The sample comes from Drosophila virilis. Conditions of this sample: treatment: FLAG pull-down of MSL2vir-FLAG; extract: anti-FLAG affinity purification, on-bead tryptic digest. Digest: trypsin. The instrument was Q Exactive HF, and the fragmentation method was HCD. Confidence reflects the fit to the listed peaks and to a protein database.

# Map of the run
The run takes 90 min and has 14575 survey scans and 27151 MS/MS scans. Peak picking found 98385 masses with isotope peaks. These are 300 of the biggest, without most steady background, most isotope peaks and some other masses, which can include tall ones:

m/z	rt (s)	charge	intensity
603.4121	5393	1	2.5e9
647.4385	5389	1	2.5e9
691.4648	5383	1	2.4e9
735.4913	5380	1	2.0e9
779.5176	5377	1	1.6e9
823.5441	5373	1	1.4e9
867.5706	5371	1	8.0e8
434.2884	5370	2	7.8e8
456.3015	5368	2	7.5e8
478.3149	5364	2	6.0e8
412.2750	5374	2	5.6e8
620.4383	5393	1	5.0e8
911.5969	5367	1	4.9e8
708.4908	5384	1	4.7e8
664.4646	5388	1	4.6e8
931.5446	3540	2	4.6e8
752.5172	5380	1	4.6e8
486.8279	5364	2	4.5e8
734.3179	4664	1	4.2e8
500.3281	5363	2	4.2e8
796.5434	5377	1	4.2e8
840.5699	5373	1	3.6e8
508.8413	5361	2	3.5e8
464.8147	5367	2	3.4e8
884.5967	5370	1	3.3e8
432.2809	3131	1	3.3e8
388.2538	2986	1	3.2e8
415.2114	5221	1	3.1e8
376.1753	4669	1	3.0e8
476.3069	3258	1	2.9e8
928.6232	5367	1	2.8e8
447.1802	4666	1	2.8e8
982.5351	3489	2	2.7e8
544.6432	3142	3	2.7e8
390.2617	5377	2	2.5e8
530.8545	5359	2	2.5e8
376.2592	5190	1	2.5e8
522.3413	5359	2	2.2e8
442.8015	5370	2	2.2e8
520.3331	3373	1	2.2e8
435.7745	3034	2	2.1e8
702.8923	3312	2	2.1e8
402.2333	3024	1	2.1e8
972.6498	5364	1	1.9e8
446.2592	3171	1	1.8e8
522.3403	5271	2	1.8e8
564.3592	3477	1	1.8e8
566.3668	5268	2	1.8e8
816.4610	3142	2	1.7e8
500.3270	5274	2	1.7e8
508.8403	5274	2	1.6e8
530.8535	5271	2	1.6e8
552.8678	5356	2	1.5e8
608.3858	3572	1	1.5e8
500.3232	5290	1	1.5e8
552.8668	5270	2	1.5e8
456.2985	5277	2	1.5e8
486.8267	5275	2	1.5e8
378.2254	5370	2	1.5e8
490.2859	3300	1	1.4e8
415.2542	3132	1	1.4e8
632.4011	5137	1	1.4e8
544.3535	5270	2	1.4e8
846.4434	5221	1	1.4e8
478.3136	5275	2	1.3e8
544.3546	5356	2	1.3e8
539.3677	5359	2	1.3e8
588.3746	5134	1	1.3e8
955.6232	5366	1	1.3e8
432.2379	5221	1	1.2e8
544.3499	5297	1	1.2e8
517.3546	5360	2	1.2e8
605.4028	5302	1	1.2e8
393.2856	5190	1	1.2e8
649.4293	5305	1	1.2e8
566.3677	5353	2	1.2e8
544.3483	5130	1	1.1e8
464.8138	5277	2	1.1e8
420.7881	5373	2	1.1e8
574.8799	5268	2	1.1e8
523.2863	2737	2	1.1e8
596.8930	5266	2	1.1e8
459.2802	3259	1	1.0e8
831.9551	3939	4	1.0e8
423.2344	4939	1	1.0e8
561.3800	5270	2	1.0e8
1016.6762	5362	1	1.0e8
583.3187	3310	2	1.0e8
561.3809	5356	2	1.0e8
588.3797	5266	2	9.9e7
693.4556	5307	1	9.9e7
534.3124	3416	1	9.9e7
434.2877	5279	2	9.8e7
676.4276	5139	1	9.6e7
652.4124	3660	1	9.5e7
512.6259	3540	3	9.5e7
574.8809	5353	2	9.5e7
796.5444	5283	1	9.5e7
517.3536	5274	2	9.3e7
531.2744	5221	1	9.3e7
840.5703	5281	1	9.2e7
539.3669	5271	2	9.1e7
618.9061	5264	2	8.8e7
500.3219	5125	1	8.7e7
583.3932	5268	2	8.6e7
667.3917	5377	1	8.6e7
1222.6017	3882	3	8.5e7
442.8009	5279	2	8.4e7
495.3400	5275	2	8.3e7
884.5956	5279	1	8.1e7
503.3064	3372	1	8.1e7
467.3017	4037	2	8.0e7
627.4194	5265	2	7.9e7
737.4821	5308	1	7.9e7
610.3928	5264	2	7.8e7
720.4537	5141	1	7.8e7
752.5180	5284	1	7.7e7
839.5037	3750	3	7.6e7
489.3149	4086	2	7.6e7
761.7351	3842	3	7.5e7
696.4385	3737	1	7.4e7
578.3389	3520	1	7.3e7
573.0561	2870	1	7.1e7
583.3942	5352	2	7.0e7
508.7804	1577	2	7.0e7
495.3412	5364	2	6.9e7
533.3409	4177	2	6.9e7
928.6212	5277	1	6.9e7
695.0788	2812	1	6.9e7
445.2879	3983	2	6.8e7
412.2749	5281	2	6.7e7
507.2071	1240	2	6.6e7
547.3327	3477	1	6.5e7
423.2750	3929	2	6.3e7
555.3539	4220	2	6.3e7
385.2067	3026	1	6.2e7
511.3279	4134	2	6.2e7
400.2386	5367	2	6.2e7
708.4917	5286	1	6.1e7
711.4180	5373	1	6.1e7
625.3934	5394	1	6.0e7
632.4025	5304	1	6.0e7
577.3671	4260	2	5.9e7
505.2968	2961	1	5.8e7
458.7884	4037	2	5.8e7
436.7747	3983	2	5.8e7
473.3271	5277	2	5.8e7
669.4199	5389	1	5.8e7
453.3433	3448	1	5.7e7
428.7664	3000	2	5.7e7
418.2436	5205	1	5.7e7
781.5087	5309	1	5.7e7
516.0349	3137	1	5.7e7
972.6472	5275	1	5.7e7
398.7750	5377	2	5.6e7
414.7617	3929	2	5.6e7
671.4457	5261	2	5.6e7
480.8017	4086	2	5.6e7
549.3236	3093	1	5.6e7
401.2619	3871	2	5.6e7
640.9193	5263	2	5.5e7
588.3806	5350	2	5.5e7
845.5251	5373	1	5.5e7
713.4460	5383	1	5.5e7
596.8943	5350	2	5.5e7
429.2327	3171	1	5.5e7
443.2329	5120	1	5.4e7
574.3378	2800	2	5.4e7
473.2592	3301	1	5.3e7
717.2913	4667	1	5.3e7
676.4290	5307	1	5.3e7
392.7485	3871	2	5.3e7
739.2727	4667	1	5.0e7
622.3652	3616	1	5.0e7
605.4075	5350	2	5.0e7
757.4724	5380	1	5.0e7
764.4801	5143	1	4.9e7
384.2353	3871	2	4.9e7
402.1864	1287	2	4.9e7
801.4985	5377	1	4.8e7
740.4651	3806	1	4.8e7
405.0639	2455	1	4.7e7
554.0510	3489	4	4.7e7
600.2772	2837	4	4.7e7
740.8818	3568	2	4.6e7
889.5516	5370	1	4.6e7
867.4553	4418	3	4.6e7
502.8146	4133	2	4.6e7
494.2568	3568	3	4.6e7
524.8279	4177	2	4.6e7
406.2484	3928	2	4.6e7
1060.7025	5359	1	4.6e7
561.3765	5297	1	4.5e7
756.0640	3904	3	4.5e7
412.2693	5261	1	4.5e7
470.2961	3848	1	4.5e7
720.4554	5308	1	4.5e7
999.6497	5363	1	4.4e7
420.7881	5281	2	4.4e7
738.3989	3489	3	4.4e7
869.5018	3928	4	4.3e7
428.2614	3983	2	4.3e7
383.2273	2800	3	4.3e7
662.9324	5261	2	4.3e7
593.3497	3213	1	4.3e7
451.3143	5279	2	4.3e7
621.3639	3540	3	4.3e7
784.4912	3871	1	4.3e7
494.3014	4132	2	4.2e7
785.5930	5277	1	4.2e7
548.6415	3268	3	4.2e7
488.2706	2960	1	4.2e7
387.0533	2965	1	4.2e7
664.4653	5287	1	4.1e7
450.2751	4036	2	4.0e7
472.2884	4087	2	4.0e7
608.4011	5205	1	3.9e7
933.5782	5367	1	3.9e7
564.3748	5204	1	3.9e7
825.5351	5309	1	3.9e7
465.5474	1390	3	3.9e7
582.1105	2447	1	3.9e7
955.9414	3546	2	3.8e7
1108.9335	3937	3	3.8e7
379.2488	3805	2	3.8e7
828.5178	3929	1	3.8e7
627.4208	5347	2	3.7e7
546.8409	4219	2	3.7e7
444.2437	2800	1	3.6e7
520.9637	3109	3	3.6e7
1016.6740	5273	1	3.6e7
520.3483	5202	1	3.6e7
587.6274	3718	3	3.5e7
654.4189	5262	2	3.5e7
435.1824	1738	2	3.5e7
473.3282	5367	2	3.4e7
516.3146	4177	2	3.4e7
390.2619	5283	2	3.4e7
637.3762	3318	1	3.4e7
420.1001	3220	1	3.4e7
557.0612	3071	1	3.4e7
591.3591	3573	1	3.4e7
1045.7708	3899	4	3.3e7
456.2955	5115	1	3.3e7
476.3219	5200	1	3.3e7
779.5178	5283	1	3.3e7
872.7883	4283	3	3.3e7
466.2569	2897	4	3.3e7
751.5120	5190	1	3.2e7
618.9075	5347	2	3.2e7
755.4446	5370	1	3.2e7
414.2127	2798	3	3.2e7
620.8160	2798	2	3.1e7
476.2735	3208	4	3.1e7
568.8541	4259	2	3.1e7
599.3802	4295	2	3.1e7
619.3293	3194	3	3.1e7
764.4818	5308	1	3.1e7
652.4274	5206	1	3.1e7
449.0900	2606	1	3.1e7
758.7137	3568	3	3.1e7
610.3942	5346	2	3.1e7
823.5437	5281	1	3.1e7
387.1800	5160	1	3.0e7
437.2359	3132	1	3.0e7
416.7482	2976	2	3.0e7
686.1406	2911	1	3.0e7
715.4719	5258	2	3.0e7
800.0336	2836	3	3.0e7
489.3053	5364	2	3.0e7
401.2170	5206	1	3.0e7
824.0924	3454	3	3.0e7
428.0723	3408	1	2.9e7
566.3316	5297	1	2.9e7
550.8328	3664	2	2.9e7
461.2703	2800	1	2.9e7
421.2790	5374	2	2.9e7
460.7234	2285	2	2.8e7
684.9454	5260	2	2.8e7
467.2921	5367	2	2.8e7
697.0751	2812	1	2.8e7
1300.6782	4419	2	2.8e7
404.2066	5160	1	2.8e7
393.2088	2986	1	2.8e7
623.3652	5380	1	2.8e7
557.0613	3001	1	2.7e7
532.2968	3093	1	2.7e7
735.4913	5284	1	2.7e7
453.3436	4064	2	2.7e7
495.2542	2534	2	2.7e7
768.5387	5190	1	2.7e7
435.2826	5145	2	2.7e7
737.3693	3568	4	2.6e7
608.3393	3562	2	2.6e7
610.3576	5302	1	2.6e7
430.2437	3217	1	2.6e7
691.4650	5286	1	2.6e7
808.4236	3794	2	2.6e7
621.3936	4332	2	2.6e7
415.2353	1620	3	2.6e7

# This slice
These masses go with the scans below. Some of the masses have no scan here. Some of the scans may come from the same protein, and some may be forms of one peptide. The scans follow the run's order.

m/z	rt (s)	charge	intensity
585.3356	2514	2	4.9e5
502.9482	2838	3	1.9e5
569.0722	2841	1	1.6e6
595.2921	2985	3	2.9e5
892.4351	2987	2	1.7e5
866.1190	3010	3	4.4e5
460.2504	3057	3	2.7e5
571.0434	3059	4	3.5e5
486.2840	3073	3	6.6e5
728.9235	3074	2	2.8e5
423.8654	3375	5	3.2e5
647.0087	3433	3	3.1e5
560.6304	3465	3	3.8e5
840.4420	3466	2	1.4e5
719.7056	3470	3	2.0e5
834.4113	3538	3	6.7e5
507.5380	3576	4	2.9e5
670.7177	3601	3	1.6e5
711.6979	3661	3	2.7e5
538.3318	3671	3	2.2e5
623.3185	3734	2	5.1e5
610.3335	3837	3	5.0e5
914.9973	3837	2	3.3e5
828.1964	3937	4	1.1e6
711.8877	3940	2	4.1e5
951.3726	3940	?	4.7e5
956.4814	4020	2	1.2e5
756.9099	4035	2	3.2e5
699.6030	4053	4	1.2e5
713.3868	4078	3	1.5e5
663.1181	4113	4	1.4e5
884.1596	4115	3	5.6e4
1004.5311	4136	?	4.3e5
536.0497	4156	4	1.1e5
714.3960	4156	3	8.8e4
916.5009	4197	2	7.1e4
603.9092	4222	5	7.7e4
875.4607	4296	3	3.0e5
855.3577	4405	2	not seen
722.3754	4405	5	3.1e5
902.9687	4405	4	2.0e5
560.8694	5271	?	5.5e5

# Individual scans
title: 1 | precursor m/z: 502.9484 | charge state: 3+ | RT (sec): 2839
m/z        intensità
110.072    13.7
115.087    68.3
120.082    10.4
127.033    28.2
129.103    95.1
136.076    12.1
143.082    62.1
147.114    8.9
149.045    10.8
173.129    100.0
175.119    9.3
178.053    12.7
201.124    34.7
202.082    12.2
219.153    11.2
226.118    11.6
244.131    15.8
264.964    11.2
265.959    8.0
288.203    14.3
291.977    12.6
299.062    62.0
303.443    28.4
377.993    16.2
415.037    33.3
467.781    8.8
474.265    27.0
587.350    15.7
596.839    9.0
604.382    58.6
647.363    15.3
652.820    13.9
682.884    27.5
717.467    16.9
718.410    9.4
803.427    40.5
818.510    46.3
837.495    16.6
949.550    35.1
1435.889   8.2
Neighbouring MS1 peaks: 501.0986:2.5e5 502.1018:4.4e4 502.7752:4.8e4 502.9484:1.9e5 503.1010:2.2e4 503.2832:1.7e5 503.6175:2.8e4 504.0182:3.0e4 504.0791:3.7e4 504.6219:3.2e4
What it could be:
1. AAATDKMTLTSLRK (prob. 99%)
Annotation: y1 147.114, y5 604.382, y6 717.467, y7 818.510, y8 949.550, y10^2+ 596.839, y11^2+ 647.363, y12^2+ 682.884, y13^2+ 718.410, b2 143.082, y1-18 129.103, y5-17 587.350, a2 115.087, AAT-18 internal 226.118, AAT internal 244.131

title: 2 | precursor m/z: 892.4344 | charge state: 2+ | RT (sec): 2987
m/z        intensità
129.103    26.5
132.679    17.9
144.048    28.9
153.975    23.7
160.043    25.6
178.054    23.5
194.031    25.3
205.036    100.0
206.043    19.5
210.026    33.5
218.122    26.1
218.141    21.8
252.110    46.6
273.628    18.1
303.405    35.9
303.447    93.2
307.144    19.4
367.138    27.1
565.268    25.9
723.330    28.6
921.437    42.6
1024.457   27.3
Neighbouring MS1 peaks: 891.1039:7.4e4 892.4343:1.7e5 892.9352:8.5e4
What it could be:
1. NHDVVAINPTPDSNYK (prob. 90%)
Annotation: y6 723.330, y8 921.437, b2 252.110, b3 367.138, b5 565.268, y1-18 129.103

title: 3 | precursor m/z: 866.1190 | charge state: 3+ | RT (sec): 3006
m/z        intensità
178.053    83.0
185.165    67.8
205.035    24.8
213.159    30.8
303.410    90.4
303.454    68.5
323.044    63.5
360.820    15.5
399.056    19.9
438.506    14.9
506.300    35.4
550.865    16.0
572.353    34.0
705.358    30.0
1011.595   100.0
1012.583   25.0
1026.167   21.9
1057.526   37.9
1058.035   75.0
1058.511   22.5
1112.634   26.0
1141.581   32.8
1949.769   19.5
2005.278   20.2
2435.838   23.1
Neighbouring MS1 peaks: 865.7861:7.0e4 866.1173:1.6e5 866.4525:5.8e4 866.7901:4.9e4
What it could be:
1. VITPAPETSGSGGSGNATPTLQPTKAR isolated at M+1 (prob. 60%)
Annotation: y5 572.353, y9 1011.595, y9^2+ 506.300, y10 1112.634, y22^2+ 1057.526, y24^2+ 1141.581, b2 213.159, a2 185.165, y22^2+ iso1 1058.035

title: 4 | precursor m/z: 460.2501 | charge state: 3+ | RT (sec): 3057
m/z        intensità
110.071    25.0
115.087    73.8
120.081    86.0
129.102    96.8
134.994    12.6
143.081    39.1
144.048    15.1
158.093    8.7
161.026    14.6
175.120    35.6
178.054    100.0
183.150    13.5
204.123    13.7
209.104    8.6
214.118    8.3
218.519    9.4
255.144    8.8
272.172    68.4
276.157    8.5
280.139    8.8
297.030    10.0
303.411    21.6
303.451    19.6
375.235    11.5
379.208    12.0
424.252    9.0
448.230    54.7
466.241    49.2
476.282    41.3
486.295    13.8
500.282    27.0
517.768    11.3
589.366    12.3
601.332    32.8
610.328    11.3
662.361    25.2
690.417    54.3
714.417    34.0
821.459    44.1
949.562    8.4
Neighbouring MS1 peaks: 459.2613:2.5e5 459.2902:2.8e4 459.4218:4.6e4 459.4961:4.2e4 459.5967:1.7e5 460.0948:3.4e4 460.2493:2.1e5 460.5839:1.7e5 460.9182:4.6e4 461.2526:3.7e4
Relative to scan 1, the neutral mass is about 128.09 Da lighter. Recurring here: that scan's b2. Shifted by that mass: scan 1's y5 to 476.282 (y4 here), y6 to 589.366 (y5 here), y7 to 690.417 (y6 here), y8 to 821.459 (y7 here).
What it could be:
1. AAATDKMTLTSLR (prob. 99%)
Annotation: y1 175.120, y3 375.235, y4 476.282, y5 589.366, y6 690.417, y7 821.459, y8 949.562, b2 143.081, b3 214.118, y1-17 158.093, y11-17^2+ 610.328, a2 115.087

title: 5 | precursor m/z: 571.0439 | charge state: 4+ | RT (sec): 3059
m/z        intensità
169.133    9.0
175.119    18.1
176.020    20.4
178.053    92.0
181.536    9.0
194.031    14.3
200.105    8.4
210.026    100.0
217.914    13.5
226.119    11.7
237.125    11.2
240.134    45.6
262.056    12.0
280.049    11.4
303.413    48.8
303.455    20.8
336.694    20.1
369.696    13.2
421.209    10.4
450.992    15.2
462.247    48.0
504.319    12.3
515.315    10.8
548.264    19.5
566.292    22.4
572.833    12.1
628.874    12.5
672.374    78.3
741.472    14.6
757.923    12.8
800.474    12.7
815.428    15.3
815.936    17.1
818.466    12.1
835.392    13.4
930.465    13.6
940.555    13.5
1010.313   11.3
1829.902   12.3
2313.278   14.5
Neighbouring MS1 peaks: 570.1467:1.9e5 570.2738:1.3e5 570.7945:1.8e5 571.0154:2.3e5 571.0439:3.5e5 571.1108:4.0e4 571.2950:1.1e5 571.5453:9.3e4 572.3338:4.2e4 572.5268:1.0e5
What it could be:
1. EKYTEDEELNKTKPIWTR isolated at M+1 (prob. 99%)
Annotation: y1 175.119, y3 462.247, y5 672.374, y5^2+ 336.694, y6 800.474, y8^2+ 515.315, y10^2+ 628.874, y12^2+ 757.923, y13^2+ 815.428, y15^2+ 930.465, b3 421.209, b2-18 240.134, parent-18^4+ 566.292, y13^2+ iso1 815.936

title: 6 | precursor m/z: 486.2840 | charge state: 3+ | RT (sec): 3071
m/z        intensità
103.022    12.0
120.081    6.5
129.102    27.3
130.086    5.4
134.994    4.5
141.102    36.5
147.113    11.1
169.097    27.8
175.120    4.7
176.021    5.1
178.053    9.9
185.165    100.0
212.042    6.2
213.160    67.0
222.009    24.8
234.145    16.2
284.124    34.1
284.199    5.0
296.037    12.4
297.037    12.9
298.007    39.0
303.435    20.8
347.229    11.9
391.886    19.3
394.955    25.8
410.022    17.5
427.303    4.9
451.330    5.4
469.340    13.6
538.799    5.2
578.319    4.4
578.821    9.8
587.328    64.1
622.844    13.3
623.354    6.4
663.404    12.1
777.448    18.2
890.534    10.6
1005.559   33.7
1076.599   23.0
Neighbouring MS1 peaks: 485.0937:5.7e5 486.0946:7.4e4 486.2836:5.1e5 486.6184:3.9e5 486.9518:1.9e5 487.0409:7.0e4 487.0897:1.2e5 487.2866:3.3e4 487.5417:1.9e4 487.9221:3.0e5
What it could be:
1. VLAPADLNSTKLSK (prob. 99%)
Annotation: y1 147.113, y2 234.145, y3 347.229, y6 663.404, y7 777.448, y8 890.534, y9 1005.559, y10 1076.599, y10^2+ 538.799, y11^2+ 587.328, y11^3+ 391.886, y12^2+ 622.844, b2 213.160, b3 284.199, y1-18 129.102, y1-17 130.086, y11-18^2+ 578.319, y11-17^2+ 578.821, a2 185.165, AP-28 internal 141.102, AP internal 169.097, PAD internal 284.124

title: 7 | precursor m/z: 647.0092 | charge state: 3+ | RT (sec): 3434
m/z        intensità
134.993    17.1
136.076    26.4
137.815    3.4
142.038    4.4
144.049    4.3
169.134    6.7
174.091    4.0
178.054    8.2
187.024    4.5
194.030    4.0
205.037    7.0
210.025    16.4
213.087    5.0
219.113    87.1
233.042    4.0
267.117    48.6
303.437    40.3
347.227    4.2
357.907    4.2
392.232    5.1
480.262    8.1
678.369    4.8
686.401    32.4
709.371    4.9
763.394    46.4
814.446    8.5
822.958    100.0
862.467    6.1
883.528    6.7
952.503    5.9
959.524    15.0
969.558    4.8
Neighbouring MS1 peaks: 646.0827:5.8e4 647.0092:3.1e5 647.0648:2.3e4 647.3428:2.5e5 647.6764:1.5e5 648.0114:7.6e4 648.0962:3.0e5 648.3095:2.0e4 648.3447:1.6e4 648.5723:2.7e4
What it could be:
1. YMPIRFTAPVSSNQTVK (prob. 90%)
Annotation: y3 347.227, y7 763.394, y8 862.467, y9 959.524, y9^2+ 480.262, y15^2+ 822.958, y13-17^2+ 709.371, y15-17^2+ 814.446, a2 267.117, PIRFTA internal 686.401, imm Y 136.076

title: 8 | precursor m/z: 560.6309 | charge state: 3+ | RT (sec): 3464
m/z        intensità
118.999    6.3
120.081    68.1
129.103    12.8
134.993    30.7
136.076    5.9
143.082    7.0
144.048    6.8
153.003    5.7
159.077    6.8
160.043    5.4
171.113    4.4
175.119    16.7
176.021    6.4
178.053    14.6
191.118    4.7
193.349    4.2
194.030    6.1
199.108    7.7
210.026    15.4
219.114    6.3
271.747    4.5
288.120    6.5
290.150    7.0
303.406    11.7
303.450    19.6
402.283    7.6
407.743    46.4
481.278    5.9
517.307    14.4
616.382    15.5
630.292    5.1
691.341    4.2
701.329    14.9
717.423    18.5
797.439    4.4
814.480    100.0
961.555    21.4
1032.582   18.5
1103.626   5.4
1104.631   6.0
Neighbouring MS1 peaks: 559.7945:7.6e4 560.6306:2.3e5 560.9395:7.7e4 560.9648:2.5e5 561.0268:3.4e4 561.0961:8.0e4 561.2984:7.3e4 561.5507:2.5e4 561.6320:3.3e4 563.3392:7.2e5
What it could be:
1. AATGEFAAFPTVDVKR (prob. 99%)
Annotation: y1 175.119, y3 402.283, y4 517.307, y5 616.382, y6 717.423, y7 814.480, y7^2+ 407.743, y8 961.555, y8^2+ 481.278, y9 1032.582, y10 1103.626, b2 143.082, b7-18 630.292, b8-18 701.329, TG internal 159.077, PT-28 internal 171.113, FA-28 internal 191.118, PT internal 199.108, FA internal 219.114, TGE internal 288.120, FAA internal 290.150, imm F 120.081, y10 iso1 1104.631

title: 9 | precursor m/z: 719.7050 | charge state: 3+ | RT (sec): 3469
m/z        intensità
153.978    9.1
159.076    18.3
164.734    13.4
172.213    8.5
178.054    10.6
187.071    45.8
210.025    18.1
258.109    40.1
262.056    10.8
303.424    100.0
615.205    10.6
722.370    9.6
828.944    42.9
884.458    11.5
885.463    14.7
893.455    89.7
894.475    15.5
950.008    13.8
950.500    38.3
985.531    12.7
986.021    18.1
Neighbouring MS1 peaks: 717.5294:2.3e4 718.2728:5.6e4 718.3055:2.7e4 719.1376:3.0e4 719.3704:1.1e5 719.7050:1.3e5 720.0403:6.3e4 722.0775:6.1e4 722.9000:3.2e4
What it could be:
1. DAAIETIYDRDQTITKFR isolated at M+1 (prob. 60%)
Annotation: y13^2+ 828.944, y14^2+ 893.455, y15^2+ 950.008, y16^2+ 985.531, b2 187.071, b3 258.109, y14-18^2+ 884.458, a2 159.076

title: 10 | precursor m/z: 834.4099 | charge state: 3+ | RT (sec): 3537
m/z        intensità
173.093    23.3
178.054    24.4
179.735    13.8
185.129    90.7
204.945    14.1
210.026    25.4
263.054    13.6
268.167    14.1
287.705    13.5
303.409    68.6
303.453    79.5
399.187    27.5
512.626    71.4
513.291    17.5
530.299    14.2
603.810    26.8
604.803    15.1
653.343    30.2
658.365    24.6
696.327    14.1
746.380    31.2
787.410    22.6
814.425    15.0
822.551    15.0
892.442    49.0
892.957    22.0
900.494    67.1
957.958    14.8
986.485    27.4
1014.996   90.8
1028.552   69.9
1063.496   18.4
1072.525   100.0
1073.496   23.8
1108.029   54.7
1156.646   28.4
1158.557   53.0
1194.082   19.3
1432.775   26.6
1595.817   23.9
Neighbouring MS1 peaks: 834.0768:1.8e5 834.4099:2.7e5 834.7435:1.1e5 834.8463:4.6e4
What it could be:
1. IATADGGMSTYEFKQLEQQNIR isolated at M+1 (prob. 99%)
Annotation: y4 530.299, y5 658.365, y6 787.410, y7 900.494, y8 1028.552, y9 1156.646, y11 1432.775, y12 1595.817, y14^2+ 892.442, y15^2+ 957.958, y16^2+ 986.485, y17^2+ 1014.996, y18^2+ 1072.525, y19^2+ 1108.029, y20^2+ 1158.557, y21^2+ 1194.082, b2 185.129, y18-18^2+ 1063.496, b3-18 268.167, AT internal 173.093

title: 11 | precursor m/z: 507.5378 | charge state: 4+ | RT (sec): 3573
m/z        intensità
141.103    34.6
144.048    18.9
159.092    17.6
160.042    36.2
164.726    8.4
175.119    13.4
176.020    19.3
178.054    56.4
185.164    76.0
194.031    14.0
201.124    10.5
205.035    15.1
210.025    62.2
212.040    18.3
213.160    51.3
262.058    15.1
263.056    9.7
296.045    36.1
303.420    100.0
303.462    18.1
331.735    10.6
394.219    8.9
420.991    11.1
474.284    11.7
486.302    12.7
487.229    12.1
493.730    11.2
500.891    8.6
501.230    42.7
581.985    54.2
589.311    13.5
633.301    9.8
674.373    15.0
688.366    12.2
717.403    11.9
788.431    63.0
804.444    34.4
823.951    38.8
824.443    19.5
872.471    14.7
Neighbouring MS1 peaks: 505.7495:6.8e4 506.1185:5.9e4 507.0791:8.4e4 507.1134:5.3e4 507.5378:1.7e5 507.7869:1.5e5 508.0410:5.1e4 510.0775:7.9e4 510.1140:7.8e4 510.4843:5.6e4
Compared with scan 6, the neutral mass is about 570.29 Da heavier. Shared peaks include that scan's b2. Moved by the same mass, divided by the ion's charge: that scan's y1 to 717.403 (y5 here), y2 to 804.444 (y6 here), y10^2+ to 823.951 (y14^2+ here), y11^2+ to 872.471 (y15^2+ here), y11^3+ to 581.985 (y15^3+ here).
What it could be:
1. VLAPADLNSTKLSKDLWR (prob. 99%)
Annotation: y1 175.119, y3 474.284, y4 589.311, y5 717.403, y6 804.444, y11^2+ 674.373, y13^2+ 788.431, y14^2+ 823.951, y15^2+ 872.471, y15^3+ 581.985, b2 213.160, a2 185.164, imm W 159.092

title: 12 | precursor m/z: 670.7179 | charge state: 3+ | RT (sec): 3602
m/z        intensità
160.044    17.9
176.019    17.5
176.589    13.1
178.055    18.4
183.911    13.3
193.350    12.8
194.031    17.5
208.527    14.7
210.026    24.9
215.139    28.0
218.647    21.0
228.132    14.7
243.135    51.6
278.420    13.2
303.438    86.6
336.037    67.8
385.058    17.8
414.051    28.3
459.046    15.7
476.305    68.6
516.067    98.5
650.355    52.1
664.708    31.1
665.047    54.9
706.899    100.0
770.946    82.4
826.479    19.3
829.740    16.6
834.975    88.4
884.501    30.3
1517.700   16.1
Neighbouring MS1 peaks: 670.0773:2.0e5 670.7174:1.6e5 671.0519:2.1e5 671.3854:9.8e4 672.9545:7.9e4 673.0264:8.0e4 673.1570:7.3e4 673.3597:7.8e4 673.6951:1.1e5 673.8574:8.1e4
What it could be:
1. ELVQKLNEQLIELRER (prob. 90%)
Annotation: y10^2+ 650.355, y11^2+ 706.899, y12^2+ 770.946, y13^2+ 834.975, y14^2+ 884.501, b2 243.135, a2 215.139, parent-18^3+ 664.708, parent-17^3+ 665.047, VQ internal 228.132

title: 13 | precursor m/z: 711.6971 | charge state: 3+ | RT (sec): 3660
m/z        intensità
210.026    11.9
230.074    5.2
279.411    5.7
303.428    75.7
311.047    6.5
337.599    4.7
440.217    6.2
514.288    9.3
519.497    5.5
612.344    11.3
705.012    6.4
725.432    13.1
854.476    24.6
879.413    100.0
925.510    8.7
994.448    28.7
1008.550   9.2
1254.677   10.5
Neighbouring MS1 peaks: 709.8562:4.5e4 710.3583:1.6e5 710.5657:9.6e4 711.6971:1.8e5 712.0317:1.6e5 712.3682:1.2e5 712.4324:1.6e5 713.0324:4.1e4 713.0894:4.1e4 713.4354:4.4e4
What it could be:
1. AIRDGVIEATLDPAQNYMR (prob. 90%)
Annotation: y7 879.413, y7^2+ 440.217, y8 994.448, b6 612.344, b7 725.432, b8 854.476, b9 925.510, b12 1254.677, b10-18 1008.550

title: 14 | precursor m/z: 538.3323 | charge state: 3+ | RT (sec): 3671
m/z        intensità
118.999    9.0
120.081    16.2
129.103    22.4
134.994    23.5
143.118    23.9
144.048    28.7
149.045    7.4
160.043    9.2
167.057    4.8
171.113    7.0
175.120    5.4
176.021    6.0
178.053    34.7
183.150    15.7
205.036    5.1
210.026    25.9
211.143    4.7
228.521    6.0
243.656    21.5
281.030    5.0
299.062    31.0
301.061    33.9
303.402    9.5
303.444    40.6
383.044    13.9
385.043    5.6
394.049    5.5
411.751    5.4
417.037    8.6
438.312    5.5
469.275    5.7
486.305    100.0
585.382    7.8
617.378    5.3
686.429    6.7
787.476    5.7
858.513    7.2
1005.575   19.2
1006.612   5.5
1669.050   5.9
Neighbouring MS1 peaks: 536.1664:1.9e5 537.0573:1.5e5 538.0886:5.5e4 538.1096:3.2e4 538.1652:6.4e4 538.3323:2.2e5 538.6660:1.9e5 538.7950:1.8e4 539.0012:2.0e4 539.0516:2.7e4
What it could be:
1. VAPIKVFATTVPLTR (prob. 99%)
Annotation: y1 175.120, y4 486.305, y4^2+ 243.656, y6 686.429, y7 787.476, y8 858.513, y9 1005.575, b2 171.113, y4-17 469.275, a2 143.118, PIKV internal 438.312, PIKVF internal 585.382, imm F 120.081

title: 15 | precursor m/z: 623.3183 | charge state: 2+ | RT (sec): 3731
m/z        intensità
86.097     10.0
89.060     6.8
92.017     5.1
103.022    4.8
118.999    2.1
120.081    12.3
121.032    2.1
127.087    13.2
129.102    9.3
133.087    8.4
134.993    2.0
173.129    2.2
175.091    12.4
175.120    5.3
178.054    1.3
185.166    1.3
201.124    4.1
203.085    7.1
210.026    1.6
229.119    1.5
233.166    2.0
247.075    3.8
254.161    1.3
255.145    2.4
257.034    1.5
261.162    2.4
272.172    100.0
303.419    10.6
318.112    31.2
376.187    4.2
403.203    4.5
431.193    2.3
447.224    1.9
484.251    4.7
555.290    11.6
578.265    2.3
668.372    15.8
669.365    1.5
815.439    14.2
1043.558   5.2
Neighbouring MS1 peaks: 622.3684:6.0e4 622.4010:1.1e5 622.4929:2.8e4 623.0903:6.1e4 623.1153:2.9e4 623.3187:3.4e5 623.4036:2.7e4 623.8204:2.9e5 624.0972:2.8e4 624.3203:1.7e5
What it could be:
1. AMDLFIAPDPR (prob. 99%)
Annotation: y1 175.120, y2 272.172, y4 484.251, y5 555.290, y6 668.372, y7 815.439, y9 1043.558, b2 203.085, b3 318.112, b4 431.193, b5 578.265, y2-18 254.161, y2-17 255.145, a2 175.091, a4 403.203, DL-28 internal 201.124, DL internal 229.119, LF-28 internal 233.166, MD internal 247.075, LF internal 261.162, DLF internal 376.187, imm L/I 86.097, imm F 120.081

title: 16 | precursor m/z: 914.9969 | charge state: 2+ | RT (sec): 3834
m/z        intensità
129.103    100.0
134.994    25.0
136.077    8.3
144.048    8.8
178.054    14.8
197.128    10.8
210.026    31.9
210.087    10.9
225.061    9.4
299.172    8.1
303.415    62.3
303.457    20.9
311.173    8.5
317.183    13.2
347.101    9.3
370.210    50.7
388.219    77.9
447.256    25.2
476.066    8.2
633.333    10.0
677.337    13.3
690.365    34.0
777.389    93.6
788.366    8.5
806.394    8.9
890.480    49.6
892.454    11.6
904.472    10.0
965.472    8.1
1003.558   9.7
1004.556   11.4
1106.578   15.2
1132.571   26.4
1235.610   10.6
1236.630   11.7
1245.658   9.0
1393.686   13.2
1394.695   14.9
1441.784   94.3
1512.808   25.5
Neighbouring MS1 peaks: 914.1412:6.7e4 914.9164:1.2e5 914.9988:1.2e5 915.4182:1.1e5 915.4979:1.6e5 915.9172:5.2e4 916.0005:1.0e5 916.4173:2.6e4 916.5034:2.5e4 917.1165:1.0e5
What it could be:
1. STKAPVIDLVQFGYYK (prob. 90%)
Annotation: y5 677.337, y7 904.472, y9 1132.571, y10 1245.658, y12 1441.784, y13 1512.808, b3 317.183, b4 388.219, y1-18 129.103, y6-17 788.366, b3-18 299.172, b4-18 370.210, imm Y 136.077

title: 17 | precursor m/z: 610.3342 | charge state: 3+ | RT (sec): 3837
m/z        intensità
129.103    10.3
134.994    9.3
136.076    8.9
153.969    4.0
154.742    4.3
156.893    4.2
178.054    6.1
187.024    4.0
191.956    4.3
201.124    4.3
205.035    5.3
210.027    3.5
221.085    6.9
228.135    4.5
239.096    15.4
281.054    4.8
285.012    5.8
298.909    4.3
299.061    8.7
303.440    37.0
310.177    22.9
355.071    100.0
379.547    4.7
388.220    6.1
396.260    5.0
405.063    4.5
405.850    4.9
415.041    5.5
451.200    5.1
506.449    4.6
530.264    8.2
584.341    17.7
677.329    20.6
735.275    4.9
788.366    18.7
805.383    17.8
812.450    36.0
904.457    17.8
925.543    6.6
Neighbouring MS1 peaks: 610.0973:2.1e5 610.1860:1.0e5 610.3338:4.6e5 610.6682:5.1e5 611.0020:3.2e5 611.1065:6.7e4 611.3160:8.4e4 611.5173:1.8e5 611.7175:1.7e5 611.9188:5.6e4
Same neutral mass as scan 16, in a different charge state and at about the same time. Recurring here: that scan's b4, y5 and y7.
What it could be:
1. STKAPVIDLVQFGYYK (prob. 99%)
Annotation: y2 310.177, y4 530.264, y5 677.329, y6 805.383, y7 904.457, b4 388.220, b6 584.341, b8 812.450, b9 925.543, y1-18 129.103, y6-17 788.366, KAPV internal 396.260, imm Y 136.076

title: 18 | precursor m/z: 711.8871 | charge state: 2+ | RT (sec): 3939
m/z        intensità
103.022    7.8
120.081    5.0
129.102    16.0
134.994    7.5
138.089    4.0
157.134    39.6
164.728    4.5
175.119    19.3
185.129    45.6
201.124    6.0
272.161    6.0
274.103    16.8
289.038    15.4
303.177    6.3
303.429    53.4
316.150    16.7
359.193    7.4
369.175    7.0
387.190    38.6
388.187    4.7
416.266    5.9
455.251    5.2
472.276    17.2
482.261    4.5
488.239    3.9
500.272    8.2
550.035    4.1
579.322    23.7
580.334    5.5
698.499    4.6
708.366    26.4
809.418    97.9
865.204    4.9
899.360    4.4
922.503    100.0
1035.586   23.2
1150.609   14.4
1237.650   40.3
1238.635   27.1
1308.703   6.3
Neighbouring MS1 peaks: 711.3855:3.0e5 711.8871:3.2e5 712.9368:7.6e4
What it could be:
1. LASDILTEYLQR isolated at M+1 (prob. 99%)
Annotation: y1 175.119, y2 303.177, y3 416.266, y4 579.322, y5 708.366, y6 809.418, y7 922.503, y8 1035.586, y9 1150.609, y10 1237.650, y11 1308.703, b2 185.129, b3 272.161, b4 387.190, b5 500.272, b4-18 369.175, b5-18 482.261, a2 157.134, a4 359.193, a5 472.276, ASD internal 274.103, SDI internal 316.150

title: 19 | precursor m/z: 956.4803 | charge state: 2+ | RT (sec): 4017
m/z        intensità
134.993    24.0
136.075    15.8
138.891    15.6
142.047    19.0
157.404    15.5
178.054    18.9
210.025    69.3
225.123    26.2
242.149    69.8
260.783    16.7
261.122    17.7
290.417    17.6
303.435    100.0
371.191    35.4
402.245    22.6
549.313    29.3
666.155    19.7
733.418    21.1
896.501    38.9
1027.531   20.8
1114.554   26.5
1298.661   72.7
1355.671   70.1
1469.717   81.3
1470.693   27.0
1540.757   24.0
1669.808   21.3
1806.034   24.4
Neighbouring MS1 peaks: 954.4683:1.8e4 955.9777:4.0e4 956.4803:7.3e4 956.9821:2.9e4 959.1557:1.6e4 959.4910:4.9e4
What it could be:
1. LQEANGPSSMYALFLNR isolated at M+1 (prob. 99%)
Annotation: y3 402.245, y4 549.313, y7 896.501, y8 1027.531, y9 1114.554, y11 1298.661, y12 1355.671, y13 1469.717, y14 1540.757, y15 1669.808, b2 242.149, b3 371.191, b2-17 225.123, imm Y 136.075

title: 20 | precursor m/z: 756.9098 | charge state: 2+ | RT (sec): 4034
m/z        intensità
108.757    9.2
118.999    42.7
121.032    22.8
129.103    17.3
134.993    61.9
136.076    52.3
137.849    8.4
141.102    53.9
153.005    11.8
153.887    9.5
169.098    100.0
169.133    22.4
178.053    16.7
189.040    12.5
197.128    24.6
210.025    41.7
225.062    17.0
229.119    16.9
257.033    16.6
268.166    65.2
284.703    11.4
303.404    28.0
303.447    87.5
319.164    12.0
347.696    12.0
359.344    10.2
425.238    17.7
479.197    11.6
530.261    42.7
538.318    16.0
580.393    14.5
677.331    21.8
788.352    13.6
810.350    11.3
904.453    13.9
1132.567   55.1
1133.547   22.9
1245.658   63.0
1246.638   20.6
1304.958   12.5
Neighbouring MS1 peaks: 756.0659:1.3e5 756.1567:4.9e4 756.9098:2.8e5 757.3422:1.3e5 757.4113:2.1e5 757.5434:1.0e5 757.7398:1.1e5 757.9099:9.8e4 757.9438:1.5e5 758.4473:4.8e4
Compared with scan 16, the neutral mass is about 316.17 Da lighter. The peaks in common include that scan's y5, y7, y9 and y10.
What it could be:
1. APVIDLVQFGYYK (prob. 99%)
Annotation: y4 530.261, y5 677.331, y7 904.453, y9 1132.567, y10 1245.658, b2 169.098, b3 268.166, y1-18 129.103, a2 141.102, PV-28 internal 169.133, PV internal 197.128, ID internal 229.119, PVID internal 425.238, imm Y 136.076

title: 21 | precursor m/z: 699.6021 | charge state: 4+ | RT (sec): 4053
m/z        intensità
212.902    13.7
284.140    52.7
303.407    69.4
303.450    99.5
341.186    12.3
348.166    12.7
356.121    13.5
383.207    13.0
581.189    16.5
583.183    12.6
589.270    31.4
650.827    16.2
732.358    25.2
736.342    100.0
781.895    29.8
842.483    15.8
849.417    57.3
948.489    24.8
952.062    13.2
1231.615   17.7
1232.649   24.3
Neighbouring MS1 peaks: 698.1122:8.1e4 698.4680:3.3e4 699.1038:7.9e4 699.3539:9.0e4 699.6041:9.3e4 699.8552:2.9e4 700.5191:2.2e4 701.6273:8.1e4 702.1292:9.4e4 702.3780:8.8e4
What it could be:
1. KRIDIDTVDDEYVPWVIFNENGR isolated at M+2 (prob. 90%)
Annotation: y5 589.270, y6 736.342, y7 849.417, y8 948.489, y10 1231.615, b7 842.483, b11^2+ 650.827, b12^2+ 732.358, b13^2+ 781.895, PW internal 284.140, VPW internal 383.207

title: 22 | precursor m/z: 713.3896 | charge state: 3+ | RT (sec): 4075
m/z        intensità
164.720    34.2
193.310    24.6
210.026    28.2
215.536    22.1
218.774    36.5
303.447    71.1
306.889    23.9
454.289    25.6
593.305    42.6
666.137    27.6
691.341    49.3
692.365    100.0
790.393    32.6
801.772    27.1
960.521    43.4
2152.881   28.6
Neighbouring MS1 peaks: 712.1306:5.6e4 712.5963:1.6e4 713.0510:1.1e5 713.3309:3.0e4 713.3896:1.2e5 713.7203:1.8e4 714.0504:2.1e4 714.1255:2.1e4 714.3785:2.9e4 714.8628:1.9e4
What it could be:
1. VHGAEVVPFLQGLVTNDVSR isolated at M+1 (prob. 90%)
Annotation: y6 691.341, y7 790.393, y9 960.521, b6 593.305, b7 692.365

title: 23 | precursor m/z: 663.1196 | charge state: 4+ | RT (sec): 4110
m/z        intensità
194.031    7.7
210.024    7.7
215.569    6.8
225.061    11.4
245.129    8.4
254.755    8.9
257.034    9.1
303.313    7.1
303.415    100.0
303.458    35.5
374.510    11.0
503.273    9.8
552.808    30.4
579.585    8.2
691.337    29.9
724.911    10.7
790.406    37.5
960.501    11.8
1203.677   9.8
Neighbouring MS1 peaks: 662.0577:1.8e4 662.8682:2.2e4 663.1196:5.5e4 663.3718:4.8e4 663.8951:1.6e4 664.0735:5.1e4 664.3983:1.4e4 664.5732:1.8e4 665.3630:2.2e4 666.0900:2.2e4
What it could be:
1. ELIRVHGAEVVPFLQGLVTNDVSR isolated at M+1 (prob. 90%)
Annotation: y6 691.337, y7 790.406, y9 960.501, b9^2+ 503.273, b10^2+ 552.808, b11 1203.677, y2-17 245.129

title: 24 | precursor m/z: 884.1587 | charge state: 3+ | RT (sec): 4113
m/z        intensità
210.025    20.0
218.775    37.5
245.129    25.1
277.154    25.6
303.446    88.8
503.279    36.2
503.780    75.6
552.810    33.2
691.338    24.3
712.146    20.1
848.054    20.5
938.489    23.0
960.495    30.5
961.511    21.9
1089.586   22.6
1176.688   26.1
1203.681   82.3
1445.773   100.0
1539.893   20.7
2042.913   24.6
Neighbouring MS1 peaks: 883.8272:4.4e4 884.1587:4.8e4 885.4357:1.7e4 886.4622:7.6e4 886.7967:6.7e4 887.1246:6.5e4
What it could be:
1. ELIRVHGAEVVPFLQGLVTNDVSR isolated at M+2 (prob. 60%)
Annotation: y6 691.338, y9 960.495, y13 1445.773, b9^2+ 503.279, b10^2+ 552.810, b11 1203.681, y2-17 245.129, b9^2+ iso1 503.780

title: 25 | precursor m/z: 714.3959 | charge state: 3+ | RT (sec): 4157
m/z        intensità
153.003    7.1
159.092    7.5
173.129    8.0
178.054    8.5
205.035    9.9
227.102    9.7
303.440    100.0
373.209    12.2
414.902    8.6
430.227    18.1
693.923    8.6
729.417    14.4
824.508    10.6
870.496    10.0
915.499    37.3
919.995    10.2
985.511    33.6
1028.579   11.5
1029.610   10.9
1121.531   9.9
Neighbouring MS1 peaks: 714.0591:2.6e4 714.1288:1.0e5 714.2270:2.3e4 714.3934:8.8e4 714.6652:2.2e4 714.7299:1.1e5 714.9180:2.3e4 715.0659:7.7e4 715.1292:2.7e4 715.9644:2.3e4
What it could be:
1. FRPEINLDKLWSLVGPEK (prob. 90%)
Annotation: y3 373.209, y4 430.227, y7 729.417, y8 915.499, y9 1028.579, b7 870.496, b8 985.511, PE internal 227.102, imm W 159.092

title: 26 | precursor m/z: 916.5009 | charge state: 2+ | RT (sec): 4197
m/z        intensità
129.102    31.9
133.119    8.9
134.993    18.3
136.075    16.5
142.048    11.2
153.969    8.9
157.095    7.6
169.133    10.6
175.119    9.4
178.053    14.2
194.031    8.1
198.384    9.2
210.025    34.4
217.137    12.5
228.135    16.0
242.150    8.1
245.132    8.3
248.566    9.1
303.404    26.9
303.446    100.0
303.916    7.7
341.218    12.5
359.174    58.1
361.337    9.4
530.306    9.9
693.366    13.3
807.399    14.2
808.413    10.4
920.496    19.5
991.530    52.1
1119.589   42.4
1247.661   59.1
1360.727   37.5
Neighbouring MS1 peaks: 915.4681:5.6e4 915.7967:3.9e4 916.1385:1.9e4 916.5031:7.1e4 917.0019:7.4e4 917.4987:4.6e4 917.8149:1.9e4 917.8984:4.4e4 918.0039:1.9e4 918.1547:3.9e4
What it could be:
1. IMNLLQQALNYNQLR (prob. 99%)
Annotation: y1 175.119, y4 530.306, y5 693.366, y6 807.399, y7 920.496, y8 991.530, y9 1119.589, y10 1247.661, y11 1360.727, b2 245.132, b3 359.174, a2 217.137, NL internal 228.135, LQ internal 242.150, NLL internal 341.218, imm Y 136.075

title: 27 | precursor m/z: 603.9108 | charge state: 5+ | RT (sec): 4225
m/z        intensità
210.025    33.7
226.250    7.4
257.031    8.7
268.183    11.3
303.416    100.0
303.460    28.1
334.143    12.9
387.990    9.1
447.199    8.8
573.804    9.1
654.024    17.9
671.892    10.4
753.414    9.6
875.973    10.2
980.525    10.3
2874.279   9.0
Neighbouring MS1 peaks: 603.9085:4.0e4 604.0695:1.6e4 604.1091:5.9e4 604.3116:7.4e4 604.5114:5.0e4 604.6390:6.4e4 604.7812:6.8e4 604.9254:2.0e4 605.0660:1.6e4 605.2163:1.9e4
What it could be:
1. GFEVVYMTEPIDEYVIQHLKEYKGK (prob. 60%)
Annotation: y11^2+ 671.892, y12^2+ 753.414, y16^2+ 980.525, y16^3+ 654.024, b3 334.143

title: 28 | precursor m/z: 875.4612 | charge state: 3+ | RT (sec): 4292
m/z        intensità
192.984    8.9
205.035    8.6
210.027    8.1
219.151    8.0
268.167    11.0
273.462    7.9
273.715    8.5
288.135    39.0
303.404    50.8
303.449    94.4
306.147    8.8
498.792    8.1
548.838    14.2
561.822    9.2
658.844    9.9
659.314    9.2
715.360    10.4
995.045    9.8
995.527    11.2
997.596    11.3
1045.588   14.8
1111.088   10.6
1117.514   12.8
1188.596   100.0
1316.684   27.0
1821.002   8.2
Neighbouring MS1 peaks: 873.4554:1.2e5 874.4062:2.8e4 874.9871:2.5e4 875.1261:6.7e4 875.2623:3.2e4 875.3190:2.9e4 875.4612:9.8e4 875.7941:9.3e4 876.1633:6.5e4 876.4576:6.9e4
What it could be:
1. ASFVETGFLEILKPQFTPSQPMR isolated at M+1 (prob. 90%)
Annotation: y6 715.360, y10 1188.596, y11 1316.684, y11^2+ 658.844, y17^2+ 995.045, b3 306.147, b20^2+ 1111.088, b3-18 288.135

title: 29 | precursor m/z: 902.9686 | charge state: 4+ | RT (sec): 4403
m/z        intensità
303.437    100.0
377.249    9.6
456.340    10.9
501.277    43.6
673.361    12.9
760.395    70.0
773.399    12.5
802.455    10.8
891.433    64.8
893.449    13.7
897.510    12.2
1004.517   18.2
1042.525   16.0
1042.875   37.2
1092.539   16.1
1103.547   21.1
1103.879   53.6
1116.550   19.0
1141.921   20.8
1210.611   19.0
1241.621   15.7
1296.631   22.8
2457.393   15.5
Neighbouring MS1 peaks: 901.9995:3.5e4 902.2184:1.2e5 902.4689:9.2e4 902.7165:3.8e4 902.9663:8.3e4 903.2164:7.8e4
What it could be:
1. ALLGQANTDLQHIAQHLLDKEYEIMSTASAAPR isolated at M+3 (prob. 35%)
2. ALLGQANTDLQHIAQ(+0.98)HLLDKEYEIMSTASAAPR isolated at M+2 (prob. 20%)
Annotation, assuming the first: y5 501.277, y7 673.361, y8 760.395, y9 891.433, y10 1004.517, y12 1296.631, y30^3+ 1103.547, y30^3+ iso1 1103.879

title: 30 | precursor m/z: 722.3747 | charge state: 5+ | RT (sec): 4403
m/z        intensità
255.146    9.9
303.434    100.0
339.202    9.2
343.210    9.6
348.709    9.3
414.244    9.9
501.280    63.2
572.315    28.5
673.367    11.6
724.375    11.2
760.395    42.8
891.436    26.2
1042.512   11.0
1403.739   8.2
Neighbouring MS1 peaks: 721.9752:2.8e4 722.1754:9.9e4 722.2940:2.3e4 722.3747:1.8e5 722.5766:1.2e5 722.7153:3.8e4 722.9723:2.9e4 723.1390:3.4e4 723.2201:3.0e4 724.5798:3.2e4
What it could be:
1. ALLGQANTDLQHIAQHLLDKEYEIMSTASAAPR isolated at M+2 (prob. 50%)
Annotation: y3 343.210, y4 414.244, y5 501.280, y6 572.315, y7 673.367, y8 760.395, y9 891.436, y2-17 255.146

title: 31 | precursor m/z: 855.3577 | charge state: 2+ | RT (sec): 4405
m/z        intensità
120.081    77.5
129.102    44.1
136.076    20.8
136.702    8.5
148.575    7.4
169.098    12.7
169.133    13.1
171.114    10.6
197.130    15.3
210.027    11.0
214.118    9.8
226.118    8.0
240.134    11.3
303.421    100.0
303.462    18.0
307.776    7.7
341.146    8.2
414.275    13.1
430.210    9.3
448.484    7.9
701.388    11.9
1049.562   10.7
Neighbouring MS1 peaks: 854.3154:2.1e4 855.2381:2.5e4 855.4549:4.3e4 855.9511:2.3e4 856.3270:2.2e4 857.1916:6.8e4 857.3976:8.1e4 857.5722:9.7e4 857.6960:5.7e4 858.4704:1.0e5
What it could be: not identified

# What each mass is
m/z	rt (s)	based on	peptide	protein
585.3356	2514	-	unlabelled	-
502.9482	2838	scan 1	AAATDKMTLTSLRK	Nuclear pore complex protein Nup98-Nup96 (B4M0E9)
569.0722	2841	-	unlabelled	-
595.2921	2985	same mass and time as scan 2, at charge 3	NHDVVAINPTPDSNYK	CAF17 C-terminal domain-containing protein (B4M005)
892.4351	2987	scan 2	NHDVVAINPTPDSNYK	CAF17 C-terminal domain-containing protein (B4M005)
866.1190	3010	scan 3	VITPAPETSGSGGSGNATPTLQPTKAR isolated at M+1 (uncertain)	Dynactin subunit 1 (B4LCT4), if the peptide is right
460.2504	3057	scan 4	AAATDKMTLTSLR	Nuclear pore complex protein Nup98-Nup96 (B4M0E9)
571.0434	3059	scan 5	EKYTEDEELNKTKPIWTR isolated at M+1	Dvir\Hsp83
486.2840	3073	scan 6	VLAPADLNSTKLSK	CAF17 C-terminal domain-containing protein (B4M005)
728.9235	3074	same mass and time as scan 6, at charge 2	VLAPADLNSTKLSK	CAF17 C-terminal domain-containing protein (B4M005)
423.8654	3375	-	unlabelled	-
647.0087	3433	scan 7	YMPIRFTAPVSSNQTVK	CAF17 C-terminal domain-containing protein (B4M005)
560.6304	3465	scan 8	AATGEFAAFPTVDVKR	Dynactin subunit 1 (B4LCT4)
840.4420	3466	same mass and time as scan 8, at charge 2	AATGEFAAFPTVDVKR	Dynactin subunit 1 (B4LCT4)
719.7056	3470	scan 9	DAAIETIYDRDQTITKFR isolated at M+1 (uncertain)	Dynactin subunit 1 (B4LCT4), if the peptide is right
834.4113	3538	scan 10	IATADGGMSTYEFKQLEQQNIR isolated at M+1	Dynactin subunit 1 (B4LCT4)
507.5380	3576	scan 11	VLAPADLNSTKLSKDLWR	CAF17 C-terminal domain-containing protein (B4M005)
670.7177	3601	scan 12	ELVQKLNEQLIELRER	Dynactin subunit 1 (B4LCT4)
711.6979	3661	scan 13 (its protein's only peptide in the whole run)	AIRDGVIEATLDPAQNYMR	PCI domain-containing protein (B4LS14) (rests on one peptide)
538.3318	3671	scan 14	VAPIKVFATTVPLTR	Nuclear pore complex protein Nup98-Nup96 (B4M0E9)
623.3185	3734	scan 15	AMDLFIAPDPR	CAF17 C-terminal domain-containing protein (B4M005)
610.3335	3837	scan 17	STKAPVIDLVQFGYYK	Large ribosomal subunit protein uL15 (B4LT63)
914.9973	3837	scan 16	STKAPVIDLVQFGYYK	Large ribosomal subunit protein uL15 (B4LT63)
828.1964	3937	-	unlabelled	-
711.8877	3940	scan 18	LASDILTEYLQR isolated at M+1	Dynactin subunit 1 (B4LCT4)
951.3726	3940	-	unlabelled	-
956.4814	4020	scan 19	LQEANGPSSMYALFLNR isolated at M+1	CAF17 C-terminal domain-containing protein (B4M005)
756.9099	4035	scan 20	APVIDLVQFGYYK	Large ribosomal subunit protein uL15 (B4LT63)
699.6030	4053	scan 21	KRIDIDTVDDEYVPWVIFNENGR isolated at M+2	CAF17 C-terminal domain-containing protein (B4M005)
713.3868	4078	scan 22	VHGAEVVPFLQGLVTNDVSR isolated at M+1	CAF17 C-terminal domain-containing protein (B4M005)
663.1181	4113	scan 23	ELIRVHGAEVVPFLQGLVTNDVSR isolated at M+1	CAF17 C-terminal domain-containing protein (B4M005)
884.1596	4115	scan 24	ELIRVHGAEVVPFLQGLVTNDVSR isolated at M+2 (uncertain)	CAF17 C-terminal domain-containing protein (B4M005), if the peptide is right
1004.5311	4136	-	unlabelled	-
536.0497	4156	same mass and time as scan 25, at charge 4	FRPEINLDKLWSLVGPEK	Large ribosomal subunit protein uL15 (B4LT63)
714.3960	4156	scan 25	FRPEINLDKLWSLVGPEK	Large ribosomal subunit protein uL15 (B4LT63)
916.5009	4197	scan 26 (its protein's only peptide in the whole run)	IMNLLQQALNYNQLR	Ribosomal protein eL8/eL30/eS12/Gadd45 domain-containing protein (B4LQD2) (rests on one peptide)
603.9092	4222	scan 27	GFEVVYMTEPIDEYVIQHLKEYKGK (uncertain)	Dvir\Hsp83, if the peptide is right
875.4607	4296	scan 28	ASFVETGFLEILKPQFTPSQPMR isolated at M+1	Dynactin subunit 1 (B4LCT4)
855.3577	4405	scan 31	unlabelled	-
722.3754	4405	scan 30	ALLGQANTDLQHIAQHLLDKEYEIMSTASAAPR isolated at M+2 (uncertain)	Dynactin subunit 1 (B4LCT4), if the peptide is right
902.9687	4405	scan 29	ALLGQANTDLQHIAQHLLDKEYEIMSTASAAPR isolated at M+3 (only a guess)	Dynactin subunit 1 (B4LCT4), if the peptide is right
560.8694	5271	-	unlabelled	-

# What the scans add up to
- Scans 1, 4 and 14: 3 peptides of Nuclear pore complex protein Nup98-Nup96 (Dvir\GJ24642, B4M0E9). These scans cover residues 1060-1073 and 1268-1282 of its 1969 residues.
- Scans 2, 6, 7, 11, 15, 19, 21, 22 and 23: 9 peptides of CAF17 C-terminal domain-containing protein (Dvir\GJ23197, B4M005). These scans cover residues 43-83, 125-147, 155-165, 173-206 and 265-281 of its 344 residues. Scan 24 may belong here too.
- Scans 8, 10, 12, 18 and 28: 5 peptides of Dynactin subunit 1 (Dvir\GJ14081, B4LCT4). These scans cover residues 177-199, 360-381, 534-549, 1212-1223 and 1228-1243 of its 1247 residues. Scans 3, 9, 29 and 30 may belong here too.
- Scans 16, 17, 20 and 25: 3 peptides of Large ribosomal subunit protein uL15 (Dvir\GJ17732, B4LT63). These scans cover residues 70-87 and 96-111 of its 149 residues.